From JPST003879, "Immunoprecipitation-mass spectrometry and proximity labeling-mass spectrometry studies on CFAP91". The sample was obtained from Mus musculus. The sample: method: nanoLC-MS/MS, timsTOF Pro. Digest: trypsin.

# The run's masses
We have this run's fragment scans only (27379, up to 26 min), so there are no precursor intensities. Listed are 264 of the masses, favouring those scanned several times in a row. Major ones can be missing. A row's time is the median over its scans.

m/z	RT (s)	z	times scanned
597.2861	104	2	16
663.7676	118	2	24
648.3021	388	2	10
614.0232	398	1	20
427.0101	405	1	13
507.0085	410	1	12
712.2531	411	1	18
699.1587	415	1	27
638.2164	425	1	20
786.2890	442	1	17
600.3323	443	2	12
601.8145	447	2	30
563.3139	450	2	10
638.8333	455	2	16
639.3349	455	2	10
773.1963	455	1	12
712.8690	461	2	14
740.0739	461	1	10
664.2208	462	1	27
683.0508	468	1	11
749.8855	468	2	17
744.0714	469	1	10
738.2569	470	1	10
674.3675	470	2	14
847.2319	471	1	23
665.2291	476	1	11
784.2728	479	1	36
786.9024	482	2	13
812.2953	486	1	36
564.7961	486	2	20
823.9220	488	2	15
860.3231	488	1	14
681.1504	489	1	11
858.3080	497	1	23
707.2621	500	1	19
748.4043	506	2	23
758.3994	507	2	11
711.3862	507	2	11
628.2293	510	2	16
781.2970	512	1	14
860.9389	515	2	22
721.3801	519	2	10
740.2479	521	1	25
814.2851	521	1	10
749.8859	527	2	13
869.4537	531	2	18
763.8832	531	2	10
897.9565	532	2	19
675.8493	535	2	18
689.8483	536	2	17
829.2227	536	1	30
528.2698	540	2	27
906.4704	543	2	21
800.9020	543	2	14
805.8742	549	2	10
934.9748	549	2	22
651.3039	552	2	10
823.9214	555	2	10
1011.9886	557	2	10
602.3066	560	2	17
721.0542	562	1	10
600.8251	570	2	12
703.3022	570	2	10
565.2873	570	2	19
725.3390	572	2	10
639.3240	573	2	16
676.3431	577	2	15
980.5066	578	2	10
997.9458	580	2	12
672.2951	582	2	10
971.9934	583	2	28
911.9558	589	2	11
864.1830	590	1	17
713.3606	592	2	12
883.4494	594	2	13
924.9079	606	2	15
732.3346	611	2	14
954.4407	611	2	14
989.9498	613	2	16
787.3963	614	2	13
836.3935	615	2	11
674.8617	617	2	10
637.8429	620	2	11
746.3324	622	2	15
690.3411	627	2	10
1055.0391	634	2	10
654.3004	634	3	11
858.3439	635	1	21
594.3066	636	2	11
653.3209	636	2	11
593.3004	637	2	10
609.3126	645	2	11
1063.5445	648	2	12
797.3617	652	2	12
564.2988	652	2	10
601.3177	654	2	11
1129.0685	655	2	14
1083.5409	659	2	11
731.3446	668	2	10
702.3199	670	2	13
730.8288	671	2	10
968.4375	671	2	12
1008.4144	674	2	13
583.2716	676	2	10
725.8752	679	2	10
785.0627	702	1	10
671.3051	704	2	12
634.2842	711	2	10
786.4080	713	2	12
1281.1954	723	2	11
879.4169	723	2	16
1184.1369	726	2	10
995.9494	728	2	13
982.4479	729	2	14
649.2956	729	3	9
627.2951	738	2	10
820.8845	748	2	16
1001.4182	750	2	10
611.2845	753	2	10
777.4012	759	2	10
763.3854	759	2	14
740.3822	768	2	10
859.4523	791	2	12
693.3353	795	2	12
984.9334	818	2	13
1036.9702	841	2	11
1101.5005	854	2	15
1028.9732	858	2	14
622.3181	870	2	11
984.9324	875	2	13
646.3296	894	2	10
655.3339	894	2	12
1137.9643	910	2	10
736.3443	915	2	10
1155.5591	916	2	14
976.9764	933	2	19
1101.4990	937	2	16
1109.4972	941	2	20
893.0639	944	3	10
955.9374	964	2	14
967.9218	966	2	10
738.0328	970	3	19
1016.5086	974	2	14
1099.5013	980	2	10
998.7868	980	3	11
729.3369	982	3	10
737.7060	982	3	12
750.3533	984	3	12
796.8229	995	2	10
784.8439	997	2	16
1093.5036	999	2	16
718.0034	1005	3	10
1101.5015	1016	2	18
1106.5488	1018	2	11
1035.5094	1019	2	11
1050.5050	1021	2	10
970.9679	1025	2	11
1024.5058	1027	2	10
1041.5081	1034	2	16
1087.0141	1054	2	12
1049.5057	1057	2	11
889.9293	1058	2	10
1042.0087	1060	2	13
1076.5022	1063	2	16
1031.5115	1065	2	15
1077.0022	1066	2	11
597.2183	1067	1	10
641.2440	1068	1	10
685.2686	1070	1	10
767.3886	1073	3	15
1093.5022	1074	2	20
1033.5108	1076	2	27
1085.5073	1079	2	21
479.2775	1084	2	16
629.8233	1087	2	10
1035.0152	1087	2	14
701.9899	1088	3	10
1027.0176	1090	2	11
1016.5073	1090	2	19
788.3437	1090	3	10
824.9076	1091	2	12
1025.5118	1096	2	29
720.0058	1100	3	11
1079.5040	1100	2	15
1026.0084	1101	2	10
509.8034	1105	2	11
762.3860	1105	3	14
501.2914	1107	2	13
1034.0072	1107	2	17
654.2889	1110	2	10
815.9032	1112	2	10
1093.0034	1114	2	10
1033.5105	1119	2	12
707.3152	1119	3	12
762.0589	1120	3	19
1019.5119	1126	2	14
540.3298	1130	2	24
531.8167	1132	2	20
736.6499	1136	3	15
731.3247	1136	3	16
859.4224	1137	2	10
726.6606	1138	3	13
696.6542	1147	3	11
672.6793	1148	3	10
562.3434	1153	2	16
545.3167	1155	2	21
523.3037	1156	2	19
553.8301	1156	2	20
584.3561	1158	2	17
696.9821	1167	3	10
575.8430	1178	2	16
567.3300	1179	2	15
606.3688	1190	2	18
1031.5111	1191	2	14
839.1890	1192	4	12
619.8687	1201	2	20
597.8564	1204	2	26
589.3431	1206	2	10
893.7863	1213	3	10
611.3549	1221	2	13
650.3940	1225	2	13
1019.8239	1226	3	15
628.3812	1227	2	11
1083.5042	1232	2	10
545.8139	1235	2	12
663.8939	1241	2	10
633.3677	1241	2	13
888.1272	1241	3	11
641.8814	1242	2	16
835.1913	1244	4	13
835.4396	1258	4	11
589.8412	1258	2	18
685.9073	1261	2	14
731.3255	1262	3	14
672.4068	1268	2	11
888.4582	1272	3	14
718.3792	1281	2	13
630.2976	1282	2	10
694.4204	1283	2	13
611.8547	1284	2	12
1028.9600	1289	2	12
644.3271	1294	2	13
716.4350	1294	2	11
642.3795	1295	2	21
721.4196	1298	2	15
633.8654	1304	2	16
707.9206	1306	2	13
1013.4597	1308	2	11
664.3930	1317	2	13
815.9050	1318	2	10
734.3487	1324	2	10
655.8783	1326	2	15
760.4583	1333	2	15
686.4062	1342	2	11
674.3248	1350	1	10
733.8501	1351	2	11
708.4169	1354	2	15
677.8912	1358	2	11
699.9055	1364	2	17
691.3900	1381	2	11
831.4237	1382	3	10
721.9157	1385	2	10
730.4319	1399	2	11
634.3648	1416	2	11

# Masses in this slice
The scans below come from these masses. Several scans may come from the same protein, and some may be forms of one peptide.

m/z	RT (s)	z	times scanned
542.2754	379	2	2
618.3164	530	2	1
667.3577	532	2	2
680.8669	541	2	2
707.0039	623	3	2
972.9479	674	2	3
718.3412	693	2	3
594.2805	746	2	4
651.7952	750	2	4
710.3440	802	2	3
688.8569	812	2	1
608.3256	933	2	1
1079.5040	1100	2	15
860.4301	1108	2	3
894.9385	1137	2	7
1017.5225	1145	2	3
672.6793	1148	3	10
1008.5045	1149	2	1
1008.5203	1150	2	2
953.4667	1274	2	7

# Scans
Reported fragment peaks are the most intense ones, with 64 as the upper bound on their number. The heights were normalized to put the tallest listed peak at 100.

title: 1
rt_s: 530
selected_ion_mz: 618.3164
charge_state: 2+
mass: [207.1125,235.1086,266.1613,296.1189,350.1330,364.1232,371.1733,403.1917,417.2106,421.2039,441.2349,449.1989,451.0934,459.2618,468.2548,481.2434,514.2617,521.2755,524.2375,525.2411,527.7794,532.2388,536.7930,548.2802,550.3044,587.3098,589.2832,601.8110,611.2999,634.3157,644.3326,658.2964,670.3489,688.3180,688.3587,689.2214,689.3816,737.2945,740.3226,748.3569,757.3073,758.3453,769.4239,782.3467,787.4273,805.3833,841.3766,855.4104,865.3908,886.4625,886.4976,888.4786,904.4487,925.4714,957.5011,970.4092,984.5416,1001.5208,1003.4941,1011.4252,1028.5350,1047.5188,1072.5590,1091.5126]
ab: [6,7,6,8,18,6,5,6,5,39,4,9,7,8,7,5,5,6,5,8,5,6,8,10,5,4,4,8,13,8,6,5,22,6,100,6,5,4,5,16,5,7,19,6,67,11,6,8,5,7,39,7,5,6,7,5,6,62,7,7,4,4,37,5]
Interpretation: YADVVTTTTHK
Match confidence: 99%
From: Serine hydroxymethyltransferase, mitochondrial (Shmt2, Q9CZN7)
Ions assigned: a2 at 207.1125; b2 at 235.1086; y2-H2O at 266.1613; b3 at 350.1330; a4 at 421.2039; b4 at 449.1989; y4-H2O at 468.2548; y10-H2O 2+ at 527.7794; y5 at 587.3098; y6-H2O at 670.3489; y6 at 688.3587; y7-H2O at 769.4239; y7 at 787.4273; y8 at 886.4976; y9 at 1001.5208; y10 at 1072.5590

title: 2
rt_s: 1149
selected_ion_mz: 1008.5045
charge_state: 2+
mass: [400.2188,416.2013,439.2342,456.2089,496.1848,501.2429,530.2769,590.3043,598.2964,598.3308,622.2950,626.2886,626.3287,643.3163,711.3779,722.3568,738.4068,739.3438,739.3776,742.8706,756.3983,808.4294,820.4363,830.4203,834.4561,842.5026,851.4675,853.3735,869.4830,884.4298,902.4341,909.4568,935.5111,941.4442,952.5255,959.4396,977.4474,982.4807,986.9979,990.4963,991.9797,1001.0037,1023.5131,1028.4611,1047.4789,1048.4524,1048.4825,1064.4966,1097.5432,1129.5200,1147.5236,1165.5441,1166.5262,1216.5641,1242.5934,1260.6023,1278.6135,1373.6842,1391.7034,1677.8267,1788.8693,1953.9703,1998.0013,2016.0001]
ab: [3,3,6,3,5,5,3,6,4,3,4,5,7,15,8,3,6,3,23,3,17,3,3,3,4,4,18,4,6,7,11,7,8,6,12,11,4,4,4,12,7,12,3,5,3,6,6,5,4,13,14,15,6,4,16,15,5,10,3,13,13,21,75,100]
Interpretation: INTQWLLTSGTT[Dehydrated]EANAWK
Match confidence: 10%
Close rivals: INTQWLLTSGT[Dehydrated]TEANAWK, probability 10%; INTQWLLT[Dehydrated]SGTTEANAWK, probability 10%; INTQWLLTSGTTE[Dehydrated]ANAWK, probability 5%
The site of the modification is ambiguous.
From: Streptavidin (P22629, Streptomyces avidinii), a common contaminant, if the peptide is right
Ions assigned for the first candidate: b4-H2O at 439.2342; y4-NH3 at 501.2429; y12-NH3 2+ at 622.2950; b5-NH3 at 626.2886; b5 at 643.3163; b6-H2O at 738.4068; b6-NH3 at 739.3776; b6 at 756.3983; b7-H2O at 851.4675; b7 at 869.4830; y8-H2O at 884.4298; y8 at 902.4341; y9-H2O at 941.4442; b8-H2O at 952.5255; y9 at 959.4396; y10-H2O at 1028.4611; b10-NH3 at 1097.5432; y11-H2O at 1129.5200; y11 at 1147.5236; y12-H2O at 1242.5934; y12 at 1260.6023; y13 at 1373.6842; y16 at 1788.8693; precursor at 2016.0001

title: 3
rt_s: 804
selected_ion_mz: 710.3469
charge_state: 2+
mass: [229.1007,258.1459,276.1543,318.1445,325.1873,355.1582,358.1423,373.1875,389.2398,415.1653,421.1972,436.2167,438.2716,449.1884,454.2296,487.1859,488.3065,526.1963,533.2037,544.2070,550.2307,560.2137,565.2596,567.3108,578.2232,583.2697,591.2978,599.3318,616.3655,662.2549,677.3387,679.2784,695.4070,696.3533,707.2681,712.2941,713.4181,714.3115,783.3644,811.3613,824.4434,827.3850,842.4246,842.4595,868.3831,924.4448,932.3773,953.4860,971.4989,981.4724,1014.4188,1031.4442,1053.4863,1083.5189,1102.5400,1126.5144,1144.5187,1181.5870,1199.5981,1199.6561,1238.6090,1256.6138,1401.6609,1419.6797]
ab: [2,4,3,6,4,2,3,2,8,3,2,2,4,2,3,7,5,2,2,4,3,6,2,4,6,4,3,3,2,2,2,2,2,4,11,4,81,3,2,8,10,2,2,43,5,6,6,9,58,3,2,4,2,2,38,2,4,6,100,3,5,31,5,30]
Interpretation: YGPMEEPQVIEK
Match confidence: 99%
From: Phospholipid hydroperoxide glutathione peroxidase GPX4 (Gpx4, O70325)
Ions assigned: internal-PM at 229.1007; y2-H2O at 258.1459; y2 at 276.1543; b3 at 318.1445; internal-PQV at 325.1873; internal-EPQ at 355.1582; internal-PME at 358.1423; y3 at 389.2398; internal-GPME at 415.1653; internal-PQVI at 438.2716; b4 at 449.1884; internal-EPQV at 454.2296; internal-PMEE at 487.1859; y4 at 488.3065; a5 at 550.2307; b5-H2O at 560.2137; internal-PQVIE at 567.3108; b5 at 578.2232; y10-H2O 2+ at 591.2978; y5-NH3 at 599.3318; y5 at 616.3655; y6-H2O at 695.4070; b6 at 707.2681; internal-PMEEPQ at 712.2941; y6 at 713.4181; y7-H2O at 824.4434; y7 at 842.4595; b8 at 932.3773; y8-H2O at 953.4860; y8 at 971.4989; b9-NH3 at 1014.4188; b9 at 1031.4442; y9 at 1102.5400; b10-H2O at 1126.5144; b10 at 1144.5187; y10-H2O at 1181.5870; y10 at 1199.5981; y11-H2O at 1238.6090; y11 at 1256.6138; precursor at 1419.6797

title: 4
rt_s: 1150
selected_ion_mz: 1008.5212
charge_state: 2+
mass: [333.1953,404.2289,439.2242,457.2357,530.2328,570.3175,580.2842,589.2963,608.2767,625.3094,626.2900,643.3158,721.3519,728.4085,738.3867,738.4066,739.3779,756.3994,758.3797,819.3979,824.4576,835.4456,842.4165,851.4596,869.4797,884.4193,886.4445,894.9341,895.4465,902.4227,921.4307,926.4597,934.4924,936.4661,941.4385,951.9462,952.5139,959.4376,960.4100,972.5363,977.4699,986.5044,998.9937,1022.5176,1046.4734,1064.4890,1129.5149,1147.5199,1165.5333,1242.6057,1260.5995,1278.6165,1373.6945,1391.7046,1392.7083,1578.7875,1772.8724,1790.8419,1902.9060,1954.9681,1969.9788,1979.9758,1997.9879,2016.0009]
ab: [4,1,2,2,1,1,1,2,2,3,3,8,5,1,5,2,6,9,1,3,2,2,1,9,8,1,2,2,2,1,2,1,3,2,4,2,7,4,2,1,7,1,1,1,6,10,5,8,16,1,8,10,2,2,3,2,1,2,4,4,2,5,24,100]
Interpretation: INTQWLLT[Dehydrated]SGTTEANAWK
Match confidence: 50%
Close rivals: INTQWLLTSGT[Dehydrated]TEANAWK, probability 30%
The site of the modification is ambiguous.
From: Streptavidin (P22629, Streptomyces avidinii), a common contaminant, if the peptide is right
Ions assigned for the first candidate: y2 at 333.1953; y3 at 404.2289; b4-H2O at 439.2242; b4 at 457.2357; internal-NTQW at 530.2328; y5 at 589.2963; b5-H2O at 625.3094; b5-NH3 at 626.2900; b5 at 643.3158; b6-H2O at 738.3867; b6-NH3 at 739.3779; b6 at 756.3994; y7 at 819.3979; b7-H2O at 851.4596; b7 at 869.4797; y16-NH3 2+ at 886.4445; y16 2+ at 894.9341; y8-H2O at 902.4227; b8-H2O at 934.4924; y17 2+ at 951.9462; b8 at 952.5139; y9-H2O at 959.4376; y9 at 977.4699; b9-NH3 at 1022.5176; y10-H2O at 1046.4734; y10 at 1064.4890; y11-H2O at 1129.5149; y11 at 1147.5199; y12-H2O at 1242.6057; y12 at 1260.5995; y13 at 1373.6945; y17 at 1902.9060; precursor at 2016.0009

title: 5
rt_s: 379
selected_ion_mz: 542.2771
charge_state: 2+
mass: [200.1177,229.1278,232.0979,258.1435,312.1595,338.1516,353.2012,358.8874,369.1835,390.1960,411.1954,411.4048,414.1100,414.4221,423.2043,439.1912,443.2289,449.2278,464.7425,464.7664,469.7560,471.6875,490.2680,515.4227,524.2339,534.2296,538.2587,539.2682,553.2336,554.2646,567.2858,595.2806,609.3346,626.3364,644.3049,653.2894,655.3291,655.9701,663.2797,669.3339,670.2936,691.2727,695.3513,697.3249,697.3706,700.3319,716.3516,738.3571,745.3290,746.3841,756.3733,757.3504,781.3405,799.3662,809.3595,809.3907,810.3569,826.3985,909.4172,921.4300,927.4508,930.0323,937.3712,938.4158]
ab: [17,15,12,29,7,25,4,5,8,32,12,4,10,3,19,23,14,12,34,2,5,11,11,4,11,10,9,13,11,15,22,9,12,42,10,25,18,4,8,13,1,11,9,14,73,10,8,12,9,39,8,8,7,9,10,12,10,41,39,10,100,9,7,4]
Interpretation: GVTEAHVDQK
Match confidence: 55%
From: Glutamine amidotransferase-like class 1 domain-containing protein 3, mitochondrial (Gatd3, Q9D172), if the peptide is right
Ions assigned: b3 at 258.1435; b4-H2O at 369.1835; y3 at 390.1960; internal-TEAH at 439.1912; a6 at 567.2858; b6 at 595.2806; y5 at 626.3364; y6 at 697.3706; b8 at 809.3907; y7 at 826.3985; y8 at 927.4508

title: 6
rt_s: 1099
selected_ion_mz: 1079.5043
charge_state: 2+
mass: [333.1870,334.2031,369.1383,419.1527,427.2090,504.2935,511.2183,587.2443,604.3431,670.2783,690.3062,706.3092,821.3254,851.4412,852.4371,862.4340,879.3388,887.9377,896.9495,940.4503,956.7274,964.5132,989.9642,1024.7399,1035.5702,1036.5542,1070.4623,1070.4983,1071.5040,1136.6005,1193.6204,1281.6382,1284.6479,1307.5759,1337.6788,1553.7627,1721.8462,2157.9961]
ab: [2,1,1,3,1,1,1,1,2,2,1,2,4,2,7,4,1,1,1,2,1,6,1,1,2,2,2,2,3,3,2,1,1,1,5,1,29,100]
Interpretation: YDSAPATDGSGTALGW[Trp->Kynurenin]TVAWK
Match confidence: 85%
From: Streptavidin (P22629, Streptomyces avidinii), a common contaminant
Ions assigned: y2 at 333.1870; b4-H2O at 419.1527; b6-H2O at 587.2443; y5 at 604.3431; b7 at 706.3092; b8 at 821.3254; y7 at 851.4412; y17-H2O 2+ at 852.4371; y18-H2O 2+ at 887.9377; y18 2+ at 896.9495; y19 2+ at 940.4503; y8 at 964.5132; y9 at 1035.5702; precursor-H2O 2+ at 1070.4983; y10 at 1136.6005; y11 at 1193.6204; b14 at 1307.5759; y13 at 1337.6788; y15 at 1553.7627; y17 at 1721.8462; precursor at 2157.9961

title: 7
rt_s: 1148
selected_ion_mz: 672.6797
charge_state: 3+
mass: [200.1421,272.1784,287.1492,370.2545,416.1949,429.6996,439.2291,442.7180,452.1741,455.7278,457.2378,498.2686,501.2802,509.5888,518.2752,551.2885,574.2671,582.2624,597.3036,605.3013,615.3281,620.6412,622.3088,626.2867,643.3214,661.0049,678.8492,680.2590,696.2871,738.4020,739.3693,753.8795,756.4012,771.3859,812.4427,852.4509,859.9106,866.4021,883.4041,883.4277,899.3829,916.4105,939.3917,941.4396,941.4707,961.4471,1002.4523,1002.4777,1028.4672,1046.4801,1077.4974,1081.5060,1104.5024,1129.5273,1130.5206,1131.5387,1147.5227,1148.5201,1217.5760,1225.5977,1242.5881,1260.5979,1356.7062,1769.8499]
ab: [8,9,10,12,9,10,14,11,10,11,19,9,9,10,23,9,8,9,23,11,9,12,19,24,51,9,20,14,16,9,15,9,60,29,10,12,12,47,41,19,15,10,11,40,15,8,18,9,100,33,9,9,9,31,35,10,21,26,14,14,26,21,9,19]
Interpretation: INTQWLLTSGT[Dehydrated]TEANAWK
Match confidence: 15%
Close rivals: INTQWLLTSGTT[Dehydrated]EANAWK, probability 15%; INTQWLLTSGTTE[Dehydrated]ANAWK, probability 10%
The site of the modification is ambiguous.
From: Streptavidin (P22629, Streptomyces avidinii), a common contaminant, if the peptide is right
Ions assigned for the first candidate: a2 at 200.1421; b4-H2O at 439.2291; y8-H2O 2+ at 442.7180; b4 at 457.2378; y4 at 518.2752; y11 2+ at 574.2671; y12-NH3 2+ at 622.3088; b5-NH3 at 626.2867; b5 at 643.3214; y13-NH3 2+ at 678.8492; b6-H2O at 738.4020; b6-NH3 at 739.3693; b6 at 756.4012; y14-H2O 2+ at 771.3859; b7-NH3 at 852.4509; y9-H2O at 941.4396; y10-H2O at 1028.4672; y10 at 1046.4801; y11-H2O at 1129.5273; y11-NH3 at 1130.5206; y11 at 1147.5227; y11 isotope at 1148.5201; y12-H2O at 1242.5881; y12 at 1260.5979; y13-NH3 at 1356.7062

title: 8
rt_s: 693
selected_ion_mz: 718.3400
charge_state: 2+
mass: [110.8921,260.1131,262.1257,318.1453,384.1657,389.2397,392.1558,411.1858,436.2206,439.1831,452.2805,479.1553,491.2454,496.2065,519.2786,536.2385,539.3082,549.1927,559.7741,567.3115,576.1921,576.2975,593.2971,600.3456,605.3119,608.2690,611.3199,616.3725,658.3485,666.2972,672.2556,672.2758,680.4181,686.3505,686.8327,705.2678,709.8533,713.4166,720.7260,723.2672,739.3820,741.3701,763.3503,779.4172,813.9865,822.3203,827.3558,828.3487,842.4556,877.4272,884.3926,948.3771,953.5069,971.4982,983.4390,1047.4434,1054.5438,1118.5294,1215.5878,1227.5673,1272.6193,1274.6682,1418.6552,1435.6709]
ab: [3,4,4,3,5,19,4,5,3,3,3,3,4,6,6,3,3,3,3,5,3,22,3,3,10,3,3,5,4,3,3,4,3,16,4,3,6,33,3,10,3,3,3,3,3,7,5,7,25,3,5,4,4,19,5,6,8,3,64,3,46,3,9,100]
Compared with scan 3, this peptide measures about 15.99 Da heavier. The peaks in common include that scan's b3, y3, y5, y6, y7 and y8. Shifted by that mass: that scan's b6 to 723.2672, b8 to 948.3771, b9 to 1047.4434, y9 to 1118.5294, y10 to 1215.5878.
Interpretation: YGPM[Oxidation]EEPQVIEK
Match confidence: 99%
From: Phospholipid hydroperoxide glutathione peroxidase GPX4 (Gpx4, O70325)
Ions assigned: b3 at 318.1453; y3 at 389.2397; y9 2+ at 559.7741; internal-PQVIE at 567.3115; y5 at 616.3725; b6-H2O at 705.2678; y6 at 713.4166; b6 at 723.2672; y7 at 842.4556; b8 at 948.3771; y8-H2O at 953.5069; y8 at 971.4982; b9 at 1047.4434; y9-CH4SO at 1054.5438; y9 at 1118.5294; y10 at 1215.5878; y11 at 1272.6193; precursor at 1435.6709

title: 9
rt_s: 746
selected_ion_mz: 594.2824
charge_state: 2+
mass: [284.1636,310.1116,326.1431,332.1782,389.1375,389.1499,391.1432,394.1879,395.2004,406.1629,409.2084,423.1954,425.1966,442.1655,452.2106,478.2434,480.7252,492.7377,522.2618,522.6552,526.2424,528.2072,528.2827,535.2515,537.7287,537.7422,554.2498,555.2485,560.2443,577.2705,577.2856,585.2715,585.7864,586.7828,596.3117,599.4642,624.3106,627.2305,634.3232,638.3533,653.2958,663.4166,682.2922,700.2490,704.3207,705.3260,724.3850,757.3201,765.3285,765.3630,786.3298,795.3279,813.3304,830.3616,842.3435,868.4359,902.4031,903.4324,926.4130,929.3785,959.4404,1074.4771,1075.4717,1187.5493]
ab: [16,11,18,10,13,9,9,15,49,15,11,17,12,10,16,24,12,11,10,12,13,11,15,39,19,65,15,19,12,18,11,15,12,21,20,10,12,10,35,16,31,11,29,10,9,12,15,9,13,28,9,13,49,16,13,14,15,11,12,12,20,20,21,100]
Interpretation: IDGHMVC[Carbamidomethyl]LDK
Match confidence: 99%
From: Phospholipid hydroperoxide glutathione peroxidase GPX4 (Gpx4, O70325)
Ions assigned: internal-DGH at 310.1116; internal-C[Carbamidomethyl]LD at 389.1499; internal-MVC[Carbamidomethyl] at 391.1432; a4 at 395.2004; b4 at 423.1954; internal-GHMV at 425.1966; a5 at 526.2424; internal-HMVC[Carbamidomethyl] at 528.2072; y4 at 535.2515; y9 2+ at 537.7422; b5 at 554.2498; precursor-H2O 2+ at 585.2715; y5 at 634.3232; b6 at 653.2958; y6 at 765.3630; b7-H2O at 795.3279; b7 at 813.3304; b8 at 926.4130; y8 at 959.4404; y9 at 1074.4771; y9 isotope at 1075.4717; precursor at 1187.5493

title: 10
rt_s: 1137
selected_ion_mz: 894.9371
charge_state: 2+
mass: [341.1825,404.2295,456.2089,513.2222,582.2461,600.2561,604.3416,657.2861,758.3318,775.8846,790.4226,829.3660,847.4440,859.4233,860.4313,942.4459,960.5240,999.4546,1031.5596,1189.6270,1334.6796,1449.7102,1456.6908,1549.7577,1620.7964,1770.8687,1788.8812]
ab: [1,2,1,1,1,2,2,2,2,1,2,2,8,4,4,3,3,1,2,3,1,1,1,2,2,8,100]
Interpretation: APATDGSGTALGWTVAWK
Match confidence: 90%
From: Streptavidin (P22629, Streptomyces avidinii), a common contaminant
Ions assigned: b4 at 341.1825; y3 at 404.2295; b5 at 456.2089; b6 at 513.2222; b7-H2O at 582.2461; b7 at 600.2561; y5 at 604.3416; b8 at 657.2861; b9 at 758.3318; y6 at 790.4226; b10 at 829.3660; y7 at 847.4440; y17 2+ at 859.4233; b11 at 942.4459; y8 at 960.5240; b12 at 999.4546; y9 at 1031.5596; y11 at 1189.6270; b16 at 1456.6908; y15 at 1549.7577; y16 at 1620.7964; precursor at 1788.8812

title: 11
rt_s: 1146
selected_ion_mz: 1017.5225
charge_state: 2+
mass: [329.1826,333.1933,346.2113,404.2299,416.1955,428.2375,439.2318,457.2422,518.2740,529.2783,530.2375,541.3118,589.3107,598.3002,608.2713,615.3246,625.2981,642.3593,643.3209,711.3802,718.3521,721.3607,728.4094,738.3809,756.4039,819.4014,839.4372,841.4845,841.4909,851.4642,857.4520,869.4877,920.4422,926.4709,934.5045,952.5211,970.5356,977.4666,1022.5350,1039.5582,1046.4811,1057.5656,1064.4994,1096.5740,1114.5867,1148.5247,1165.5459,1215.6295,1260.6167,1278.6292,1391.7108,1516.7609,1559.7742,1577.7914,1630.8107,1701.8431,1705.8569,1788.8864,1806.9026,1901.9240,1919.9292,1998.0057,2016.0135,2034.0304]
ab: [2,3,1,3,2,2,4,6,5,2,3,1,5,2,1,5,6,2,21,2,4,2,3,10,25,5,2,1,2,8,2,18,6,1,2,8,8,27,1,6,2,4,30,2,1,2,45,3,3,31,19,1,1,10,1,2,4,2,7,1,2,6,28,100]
Interpretation: INTQWLLTSGTTEANAWK
Match confidence: 99%
From: Streptavidin (P22629, Streptomyces avidinii), a common contaminant
Ions assigned: b3 at 329.1826; y2 at 333.1933; y3 at 404.2299; internal-TQW at 416.1955; b4-H2O at 439.2318; b4 at 457.2422; y4 at 518.2740; internal-TQWL at 529.2783; internal-NTQW at 530.2375; internal-QWLL at 541.3118; y5 at 589.3107; a5 at 615.3246; b5 at 643.3209; y6 at 718.3521; a6 at 728.4094; b6 at 756.4039; y7 at 819.4014; a7 at 841.4909; b7 at 869.4877; y8 at 920.4422; b8-H2O at 952.5211; b8 at 970.5356; y9 at 977.4666; b9-H2O at 1039.5582; y10-H2O at 1046.4811; b9 at 1057.5656; y10 at 1064.4994; b10-H2O at 1096.5740; b10 at 1114.5867; y11-NH3 at 1148.5247; y11 at 1165.5459; b11 at 1215.6295; y12-H2O at 1260.6167; y12 at 1278.6292; y13 at 1391.7108; b14 at 1516.7609; y14-H2O at 1559.7742; y14 at 1577.7914; b15 at 1630.8107; b16 at 1701.8431; y15 at 1705.8569; y16-H2O at 1788.8864; y16 at 1806.9026; precursor at 2034.0304

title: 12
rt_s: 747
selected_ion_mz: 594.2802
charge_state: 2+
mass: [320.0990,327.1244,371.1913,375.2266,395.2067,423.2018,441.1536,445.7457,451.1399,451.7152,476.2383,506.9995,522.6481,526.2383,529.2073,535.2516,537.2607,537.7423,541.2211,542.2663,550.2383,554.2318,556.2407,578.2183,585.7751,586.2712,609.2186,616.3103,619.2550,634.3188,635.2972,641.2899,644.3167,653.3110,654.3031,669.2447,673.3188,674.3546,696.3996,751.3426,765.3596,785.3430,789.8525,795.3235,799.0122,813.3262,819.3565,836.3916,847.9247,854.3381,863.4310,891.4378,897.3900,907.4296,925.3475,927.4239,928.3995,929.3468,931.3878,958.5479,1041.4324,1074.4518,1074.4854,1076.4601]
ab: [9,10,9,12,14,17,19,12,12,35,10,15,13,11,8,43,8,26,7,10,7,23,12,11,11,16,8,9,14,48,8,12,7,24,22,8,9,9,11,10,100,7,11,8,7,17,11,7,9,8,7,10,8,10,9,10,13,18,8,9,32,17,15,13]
The same precursor as scan 9 and at about the same time. Shared peaks include scan 9's b4, b6, b7, y4, y5, y6, y9 and y9 2+.
Interpretation: IDGHMVC[Carbamidomethyl]LDK
Match confidence: 99%
From: Phospholipid hydroperoxide glutathione peroxidase GPX4 (Gpx4, O70325)
Ions assigned: y3 at 375.2266; b4 at 423.2018; internal-DGHM at 441.1536; y7 2+ at 451.7152; y4 at 535.2516; y9 2+ at 537.7423; b5 at 554.2318; precursor-NH3 2+ at 585.7751; precursor-NH3 2+ isotope at 586.2712; y5-H2O at 616.3103; y5 at 634.3188; b6-H2O at 635.2972; b6 at 653.3110; y6 at 765.3596; a7 at 785.3430; b7-H2O at 795.3235; b7 at 813.3262; b9 at 1041.4324; y9 at 1074.4854

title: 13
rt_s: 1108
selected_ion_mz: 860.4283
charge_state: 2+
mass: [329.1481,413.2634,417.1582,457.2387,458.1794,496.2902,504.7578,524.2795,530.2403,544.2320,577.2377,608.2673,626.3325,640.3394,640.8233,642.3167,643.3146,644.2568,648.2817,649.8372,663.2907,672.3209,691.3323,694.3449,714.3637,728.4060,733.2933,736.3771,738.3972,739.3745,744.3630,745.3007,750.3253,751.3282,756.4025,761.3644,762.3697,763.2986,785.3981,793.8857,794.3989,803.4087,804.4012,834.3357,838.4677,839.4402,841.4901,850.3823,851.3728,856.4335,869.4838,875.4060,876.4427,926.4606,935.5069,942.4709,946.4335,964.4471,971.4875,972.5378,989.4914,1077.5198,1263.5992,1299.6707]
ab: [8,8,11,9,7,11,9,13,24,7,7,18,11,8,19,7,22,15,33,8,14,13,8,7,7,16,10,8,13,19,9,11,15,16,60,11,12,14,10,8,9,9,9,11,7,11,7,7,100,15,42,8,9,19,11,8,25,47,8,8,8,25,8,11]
Relative to scan 11, this peptide measures about 314.19 Da lighter. The peaks in common include scan 11's b4, b5, b6 and b7. Moved by the same mass: scan 11's y9 to 663.2907 (y7 here), y10 to 750.3253 (y8 here), y11 to 851.3728 (y9 here), y12 to 964.4471 (y10 here), y14 to 1263.5992 (y12 here).
Interpretation: INTQWLLTSGTTEANA
Match confidence: 90%
From: Streptavidin (P22629, Streptomyces avidinii), a common contaminant
Ions assigned: b4 at 457.2387; b5 at 643.3146; y7 at 663.2907; a6 at 728.4060; y8-NH3 at 733.2933; b6-H2O at 738.3972; b6-NH3 at 739.3745; y8 at 750.3253; b6 at 756.4025; y9-NH3 at 834.3357; a7 at 841.4901; y9 at 851.3728; b7 at 869.4838; y10-H2O at 946.4335; y10 at 964.4471; y12 at 1263.5992; b12-NH3 at 1299.6707

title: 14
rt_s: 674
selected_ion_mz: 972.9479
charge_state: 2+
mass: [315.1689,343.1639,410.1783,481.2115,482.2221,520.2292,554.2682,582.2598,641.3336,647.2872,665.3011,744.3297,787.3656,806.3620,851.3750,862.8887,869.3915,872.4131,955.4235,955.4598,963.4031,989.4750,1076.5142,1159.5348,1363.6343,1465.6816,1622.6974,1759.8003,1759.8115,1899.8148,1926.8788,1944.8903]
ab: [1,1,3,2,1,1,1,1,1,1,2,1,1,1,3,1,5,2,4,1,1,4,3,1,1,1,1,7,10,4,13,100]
Interpretation: NAHSATTWSGQYVGGAE[Dehydrated]AR
Match confidence: 35%
From: Streptavidin (P22629, Streptomyces avidinii), a common contaminant, if the peptide is right
Ions assigned: b4 at 410.1783; b5 at 481.2115; a6 at 554.2682; b6 at 582.2598; y7 at 641.3336; b7-H2O at 665.3011; y8-NH3 at 787.3656; b8-H2O at 851.3750; b8 at 869.3915; y10 at 989.4750; y11 at 1076.5142; y13 at 1363.6343; y17 at 1759.8115; precursor at 1944.8903

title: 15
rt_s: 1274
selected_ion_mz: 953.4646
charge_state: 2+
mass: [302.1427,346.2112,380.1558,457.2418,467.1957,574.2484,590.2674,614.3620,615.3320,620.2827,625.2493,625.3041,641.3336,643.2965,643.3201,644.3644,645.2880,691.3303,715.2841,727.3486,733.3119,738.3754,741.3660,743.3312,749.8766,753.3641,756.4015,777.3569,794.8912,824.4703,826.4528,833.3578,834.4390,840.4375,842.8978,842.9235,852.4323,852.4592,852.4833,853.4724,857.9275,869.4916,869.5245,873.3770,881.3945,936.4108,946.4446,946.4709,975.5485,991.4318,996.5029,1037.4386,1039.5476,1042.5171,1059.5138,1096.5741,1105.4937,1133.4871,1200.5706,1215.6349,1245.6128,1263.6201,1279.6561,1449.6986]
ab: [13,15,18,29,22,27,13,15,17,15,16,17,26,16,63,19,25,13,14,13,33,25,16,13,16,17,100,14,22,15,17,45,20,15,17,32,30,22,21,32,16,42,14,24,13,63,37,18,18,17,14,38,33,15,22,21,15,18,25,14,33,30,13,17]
Against scan 11, this peptide measures about 128.12 Da lighter. The peaks in common include scan 11's b4, b5, b6, b7 and b11. Moved by the same mass: scan 11's y11 to 1037.4386 (y10 here), y13 to 1263.6201 (y12 here), y14 to 1449.6986 (y13 here).
Interpretation: INTQWLLTSGTTEANAW
Match confidence: 90%
From: Streptavidin (P22629, Streptomyces avidinii), a common contaminant
Ions assigned: b4 at 457.2418; y5 at 590.2674; b5-H2O at 625.3041; b5 at 643.3201; b6 at 756.4015; b7-NH3 at 852.4592; b7 at 869.4916; y9 at 936.4108; y10 at 1037.4386; b9-H2O at 1039.5476; b10-H2O at 1096.5741; b11 at 1215.6349; y12-H2O at 1245.6128; y12 at 1263.6201; y13 at 1449.6986

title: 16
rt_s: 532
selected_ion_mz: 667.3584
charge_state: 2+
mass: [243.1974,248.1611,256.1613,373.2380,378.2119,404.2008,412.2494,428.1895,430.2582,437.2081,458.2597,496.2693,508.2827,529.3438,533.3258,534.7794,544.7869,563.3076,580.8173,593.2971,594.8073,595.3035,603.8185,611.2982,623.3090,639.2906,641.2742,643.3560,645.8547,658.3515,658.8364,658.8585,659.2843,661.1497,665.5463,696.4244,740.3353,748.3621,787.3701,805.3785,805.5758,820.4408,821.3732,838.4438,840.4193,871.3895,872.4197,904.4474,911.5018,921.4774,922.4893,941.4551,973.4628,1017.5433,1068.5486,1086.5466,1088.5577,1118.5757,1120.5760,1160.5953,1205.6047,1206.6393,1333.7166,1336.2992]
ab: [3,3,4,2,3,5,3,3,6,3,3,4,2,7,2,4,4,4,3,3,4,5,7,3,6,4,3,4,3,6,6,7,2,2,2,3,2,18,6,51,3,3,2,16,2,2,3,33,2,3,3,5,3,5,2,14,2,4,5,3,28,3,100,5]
Interpretation: KSTLVGHDTFTK
Match confidence: 99%
From: Streptavidin (P22629, Streptomyces avidinii), a common contaminant
Ions assigned: y2 at 248.1611; b4-H2O at 412.2494; b4 at 430.2582; y4 at 496.2693; b5 at 529.3438; b10-H2O 2+ at 534.7794; y5-H2O at 593.2971; y11-NH3 2+ at 594.8073; y11-NH3 2+ isotope at 595.3035; y5 at 611.2982; precursor-H2O 2+ at 658.3515; precursor-NH3 2+ at 658.8364; precursor-H2O 2+ isotope at 658.8585; y6 at 748.3621; y7-H2O at 787.3701; y7 at 805.3785; b8-H2O at 820.4408; b8 at 838.4438; y8 at 904.4474; b9-H2O at 921.4774; y9 at 1017.5433; b10-H2O at 1068.5486; b10 at 1086.5466; y10 at 1118.5757; y11 at 1205.6047

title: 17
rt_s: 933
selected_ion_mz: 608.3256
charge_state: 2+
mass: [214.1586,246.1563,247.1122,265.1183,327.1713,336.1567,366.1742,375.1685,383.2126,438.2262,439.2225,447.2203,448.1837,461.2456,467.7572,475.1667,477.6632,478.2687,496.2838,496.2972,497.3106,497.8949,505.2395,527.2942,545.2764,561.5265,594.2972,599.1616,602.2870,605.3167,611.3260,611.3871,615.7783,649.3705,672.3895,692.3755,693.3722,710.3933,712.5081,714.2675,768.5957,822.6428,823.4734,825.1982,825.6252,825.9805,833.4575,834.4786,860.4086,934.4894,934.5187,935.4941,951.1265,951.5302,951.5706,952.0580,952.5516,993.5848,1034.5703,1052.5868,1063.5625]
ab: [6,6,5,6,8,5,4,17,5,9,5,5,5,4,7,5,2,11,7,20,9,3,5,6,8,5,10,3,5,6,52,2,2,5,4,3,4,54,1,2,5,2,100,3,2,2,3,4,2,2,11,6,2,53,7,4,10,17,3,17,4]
Interpretation: YTQLVDLHAR
Match confidence: 99%
From: Phospholipid hydroperoxide glutathione peroxidase GPX4 (Gpx4, O70325)
Ions assigned: y2 at 246.1563; b2-H2O at 247.1122; b2 at 265.1183; internal-DLH at 366.1742; b3-H2O at 375.1685; y3 at 383.2126; y8-NH3 2+ at 467.7572; y4 at 496.2972; y5-NH3 at 594.2972; y5 at 611.3260; y6-H2O at 692.3755; y6-NH3 at 693.3722; y6 at 710.3933; y7 at 823.4734; y8-NH3 at 934.5187; y8 at 951.5302; y9-H2O at 1034.5703; y9 at 1052.5868

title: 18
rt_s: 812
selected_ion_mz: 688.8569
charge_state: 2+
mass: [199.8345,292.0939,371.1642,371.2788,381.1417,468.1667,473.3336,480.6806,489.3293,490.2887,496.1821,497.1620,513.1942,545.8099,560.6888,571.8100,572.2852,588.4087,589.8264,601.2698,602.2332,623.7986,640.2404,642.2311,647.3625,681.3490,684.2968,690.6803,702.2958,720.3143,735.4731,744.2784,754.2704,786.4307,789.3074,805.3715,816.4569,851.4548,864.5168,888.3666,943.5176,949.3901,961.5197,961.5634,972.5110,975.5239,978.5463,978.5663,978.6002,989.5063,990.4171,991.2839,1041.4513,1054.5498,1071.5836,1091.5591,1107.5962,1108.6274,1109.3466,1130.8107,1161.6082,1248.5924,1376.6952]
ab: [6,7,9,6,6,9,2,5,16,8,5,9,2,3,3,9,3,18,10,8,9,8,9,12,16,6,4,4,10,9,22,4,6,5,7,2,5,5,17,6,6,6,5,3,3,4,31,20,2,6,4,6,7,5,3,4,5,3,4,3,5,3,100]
Interpretation: none found

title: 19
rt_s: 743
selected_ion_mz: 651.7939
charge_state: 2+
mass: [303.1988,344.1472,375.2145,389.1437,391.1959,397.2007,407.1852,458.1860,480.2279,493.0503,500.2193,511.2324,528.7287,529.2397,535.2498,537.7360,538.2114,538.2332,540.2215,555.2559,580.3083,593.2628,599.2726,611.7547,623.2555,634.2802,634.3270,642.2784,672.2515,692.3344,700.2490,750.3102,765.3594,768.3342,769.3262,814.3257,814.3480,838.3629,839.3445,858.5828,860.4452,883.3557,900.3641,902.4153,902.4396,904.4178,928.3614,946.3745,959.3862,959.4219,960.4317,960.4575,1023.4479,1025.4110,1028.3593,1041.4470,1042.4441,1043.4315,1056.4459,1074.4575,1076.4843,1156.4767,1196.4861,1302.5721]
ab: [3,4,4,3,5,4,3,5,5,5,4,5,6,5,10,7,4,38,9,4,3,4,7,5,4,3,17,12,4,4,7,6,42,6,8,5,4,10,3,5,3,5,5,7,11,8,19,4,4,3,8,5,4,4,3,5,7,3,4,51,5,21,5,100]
Against scan 9, this peptide measures about 115.02 Da heavier. Shared peaks include that scan's y4, y5, y6, y9 and y9 2+. Moved by the same mass: scan 9's b6 to 768.3342 (b7 here), b7 to 928.3614 (b8 here), b8 to 1041.4470 (b9 here).
Interpretation: DIDGHMVC[Carbamidomethyl]LDK
Match confidence: 99%
From: Phospholipid hydroperoxide glutathione peroxidase GPX4 (Gpx4, O70325)
Ions assigned: b3 at 344.1472; y8 2+ at 480.2279; y9-H2O 2+ at 528.7287; y4 at 535.2498; y9 2+ at 537.7360; b5 at 538.2332; y5 at 634.3270; b7-H2O at 750.3102; y6 at 765.3594; b7 at 768.3342; a8 at 900.3641; y7 at 902.4153; b8 at 928.3614; b9-H2O at 1023.4479; b9 at 1041.4470; y9-H2O at 1056.4459; y9 at 1074.4575; b10 at 1156.4767; precursor at 1302.5721

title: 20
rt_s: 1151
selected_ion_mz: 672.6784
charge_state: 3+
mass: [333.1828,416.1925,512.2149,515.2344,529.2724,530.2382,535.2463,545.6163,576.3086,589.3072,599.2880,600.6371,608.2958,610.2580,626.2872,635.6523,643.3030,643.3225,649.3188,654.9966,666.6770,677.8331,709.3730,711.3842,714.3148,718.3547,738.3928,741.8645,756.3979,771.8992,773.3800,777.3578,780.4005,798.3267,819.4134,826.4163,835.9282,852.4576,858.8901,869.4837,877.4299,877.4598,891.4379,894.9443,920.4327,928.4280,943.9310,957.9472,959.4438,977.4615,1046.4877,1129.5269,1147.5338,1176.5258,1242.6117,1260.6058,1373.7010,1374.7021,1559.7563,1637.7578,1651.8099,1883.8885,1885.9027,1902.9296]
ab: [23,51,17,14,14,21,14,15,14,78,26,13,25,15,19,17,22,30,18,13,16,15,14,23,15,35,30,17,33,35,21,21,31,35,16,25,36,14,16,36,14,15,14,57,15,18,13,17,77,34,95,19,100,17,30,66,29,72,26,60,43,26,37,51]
Against scan 11, the neutral mass is about 18.02 Da lighter. The peaks in common include that scan's b5, b6, b7, y5, y6, y7, y8 and y9. Shifted by that mass: that scan's y10 to 1046.4877, y11 to 1147.5338, y12 to 1260.6058, y13 to 1373.7010, y14 to 1559.7563.
Interpretation: INTQWLLTS[Dehydrated]GTTEANAWK
Match confidence: 65%
Close rivals: INTQWLLTSGT[Dehydrated]TEANAWK, probability 10%; INTQWLLTSGTT[Dehydrated]EANAWK, probability 10%
The site of the modification is ambiguous.
From: Streptavidin (P22629, Streptomyces avidinii), a common contaminant
Ions assigned for the first candidate: internal-TQW at 416.1925; y10-NH3 2+ at 515.2344; internal-TQWL at 529.2724; y5 at 589.3072; b5-NH3 at 626.2872; b5 at 643.3225; precursor-H2O 3+ at 666.6770; y6 at 718.3547; b6-H2O at 738.3928; b6 at 756.3979; y14 2+ at 780.4005; y7 at 819.4134; y15-NH3 2+ at 835.9282; b7-NH3 at 852.4576; b7 at 869.4837; y16 2+ at 894.9443; y8 at 920.4327; y9-H2O at 959.4438; y9 at 977.4615; y10 at 1046.4877; y11-H2O at 1129.5269; y11 at 1147.5338; y12-H2O at 1242.6117; y12 at 1260.6058; y13 at 1373.7010; y14 at 1559.7563; y17-NH3 at 1885.9027; y17 at 1902.9296

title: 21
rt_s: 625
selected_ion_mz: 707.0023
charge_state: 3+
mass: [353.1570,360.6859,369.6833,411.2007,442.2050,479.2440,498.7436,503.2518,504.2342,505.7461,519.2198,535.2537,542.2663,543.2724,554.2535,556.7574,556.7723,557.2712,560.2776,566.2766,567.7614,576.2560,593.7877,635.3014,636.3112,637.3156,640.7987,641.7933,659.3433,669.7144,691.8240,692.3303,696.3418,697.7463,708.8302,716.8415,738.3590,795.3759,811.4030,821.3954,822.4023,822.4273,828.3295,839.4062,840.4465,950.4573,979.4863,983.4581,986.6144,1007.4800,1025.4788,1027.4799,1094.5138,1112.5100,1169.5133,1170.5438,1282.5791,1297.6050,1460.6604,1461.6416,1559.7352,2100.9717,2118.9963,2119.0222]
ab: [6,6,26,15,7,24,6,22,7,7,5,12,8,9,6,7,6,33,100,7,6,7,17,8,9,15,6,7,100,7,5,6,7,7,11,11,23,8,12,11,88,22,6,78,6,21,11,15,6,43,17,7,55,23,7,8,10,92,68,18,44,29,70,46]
Interpretation: RNAHSATTWSGQYVGGAEAR
Match confidence: 99%
From: Streptavidin (P22629, Streptomyces avidinii), a common contaminant
Ions assigned: b7-H2O 2+ at 360.6859; b7 2+ at 369.6833; b8-H2O 2+ at 411.2007; b4 at 479.2440; y5 at 503.2518; b9-H2O 2+ at 504.2342; y6-H2O at 542.2663; b10 2+ at 556.7723; y6 at 560.2776; b5 at 566.2766; b11-H2O 2+ at 576.2560; b6 at 637.3156; y12 2+ at 640.7987; y7 at 659.3433; b7 at 738.3590; b8-H2O at 821.3954; y8 at 822.4023; b8 at 839.4062; y9 at 950.4573; y10 at 1007.4800; b9 at 1025.4788; y11 at 1094.5138; b10 at 1112.5100; b11 at 1169.5133; b12 at 1297.6050; b13 at 1460.6604; b14 at 1559.7352; precursor at 2118.9963

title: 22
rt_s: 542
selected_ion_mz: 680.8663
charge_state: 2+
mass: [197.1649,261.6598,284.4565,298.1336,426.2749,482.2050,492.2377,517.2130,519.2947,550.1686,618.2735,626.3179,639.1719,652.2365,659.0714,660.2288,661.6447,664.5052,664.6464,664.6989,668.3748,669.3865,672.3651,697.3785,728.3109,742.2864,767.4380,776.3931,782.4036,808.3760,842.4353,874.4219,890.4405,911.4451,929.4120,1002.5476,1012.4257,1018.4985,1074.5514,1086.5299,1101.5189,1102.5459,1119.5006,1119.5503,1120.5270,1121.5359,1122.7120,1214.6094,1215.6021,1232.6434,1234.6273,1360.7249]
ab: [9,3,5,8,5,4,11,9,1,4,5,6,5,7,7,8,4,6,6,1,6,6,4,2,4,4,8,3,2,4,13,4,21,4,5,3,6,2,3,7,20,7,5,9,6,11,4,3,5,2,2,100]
Interpretation: KLTQNQEC[Carbamidomethyl]VLK
Match confidence: 99%
From: Coiled-coil domain-containing protein 136 (Ccdc136, Q3TVA9)
Ions assigned: y4 at 519.2947; precursor-NH3 2+ at 672.3651; y6 at 776.3931; b7 at 842.4353; y7 at 890.4405; y8 at 1018.4985; b9 at 1101.5189; y9 at 1119.5503; b10 at 1214.6094; y10-NH3 at 1215.6021; y10 at 1232.6434; precursor at 1360.7249

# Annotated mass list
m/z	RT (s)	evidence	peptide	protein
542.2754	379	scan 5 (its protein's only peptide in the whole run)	GVTEAHVDQK (uncertain)	Gatd3, if the peptide is right (rests on one peptide)
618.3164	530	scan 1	YADVVTTTTHK	Shmt2
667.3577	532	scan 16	KSTLVGHDTFTK	Streptavidin (P22629) of Streptomyces avidinii, a contaminant
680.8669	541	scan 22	KLTQNQEC[Carbamidomethyl]VLK	Ccdc136
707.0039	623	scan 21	RNAHSATTWSGQYVGGAEAR	Streptavidin (P22629) of Streptomyces avidinii, a contaminant
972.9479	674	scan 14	NAHSATTWSGQYVGGAE[Dehydrated]AR (only a guess)	Streptavidin (P22629) of Streptomyces avidinii, a contaminant, if the peptide is right
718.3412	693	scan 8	YGPM[Oxidation]EEPQVIEK	Gpx4
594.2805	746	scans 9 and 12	IDGHMVC[Carbamidomethyl]LDK	Gpx4
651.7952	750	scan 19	DIDGHMVC[Carbamidomethyl]LDK	Gpx4
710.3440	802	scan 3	YGPMEEPQVIEK	Gpx4
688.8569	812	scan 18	unassigned	-
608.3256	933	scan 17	YTQLVDLHAR	Gpx4
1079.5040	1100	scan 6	YDSAPATDGSGTALGW[Trp->Kynurenin]TVAWK	Streptavidin (P22629) of Streptomyces avidinii, a contaminant
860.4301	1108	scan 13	INTQWLLTSGTTEANA	Streptavidin (P22629) of Streptomyces avidinii, a contaminant
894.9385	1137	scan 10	APATDGSGTALGWTVAWK	Streptavidin (P22629) of Streptomyces avidinii, a contaminant
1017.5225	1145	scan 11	INTQWLLTSGTTEANAWK	Streptavidin (P22629) of Streptomyces avidinii, a contaminant
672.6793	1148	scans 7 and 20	INTQWLLTS[Dehydrated]GTTEANAWK (site uncertain)	Streptavidin (P22629) of Streptomyces avidinii, a contaminant
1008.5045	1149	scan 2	INTQWLLTSGTT[Dehydrated]EANAWK (only a guess)	Streptavidin (P22629) of Streptomyces avidinii, a contaminant, if the peptide is right
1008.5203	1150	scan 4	INTQWLLT[Dehydrated]SGTTEANAWK (uncertain)	Streptavidin (P22629) of Streptomyces avidinii, a contaminant, if the peptide is right
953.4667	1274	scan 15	INTQWLLTSGTTEANAW	Streptavidin (P22629) of Streptomyces avidinii, a contaminant

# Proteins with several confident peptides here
- Scans 3, 8, 9, 12, 17 and 19: 4 peptides of Phospholipid hydroperoxide glutathione peroxidase GPX4 (Gpx4, O70325). These scans cover residues 48-58, 80-89 and 180-191 of its 197 residues.
- Scans 6, 10, 11, 13, 15, 16, 20 and 21: 7 peptides of Streptavidin (P22629, Streptomyces avidinii), a common contaminant. These scans cover residues 84-104 and 108-156 of its 183 residues. Scans 2, 4, 7 and 14 may belong here too.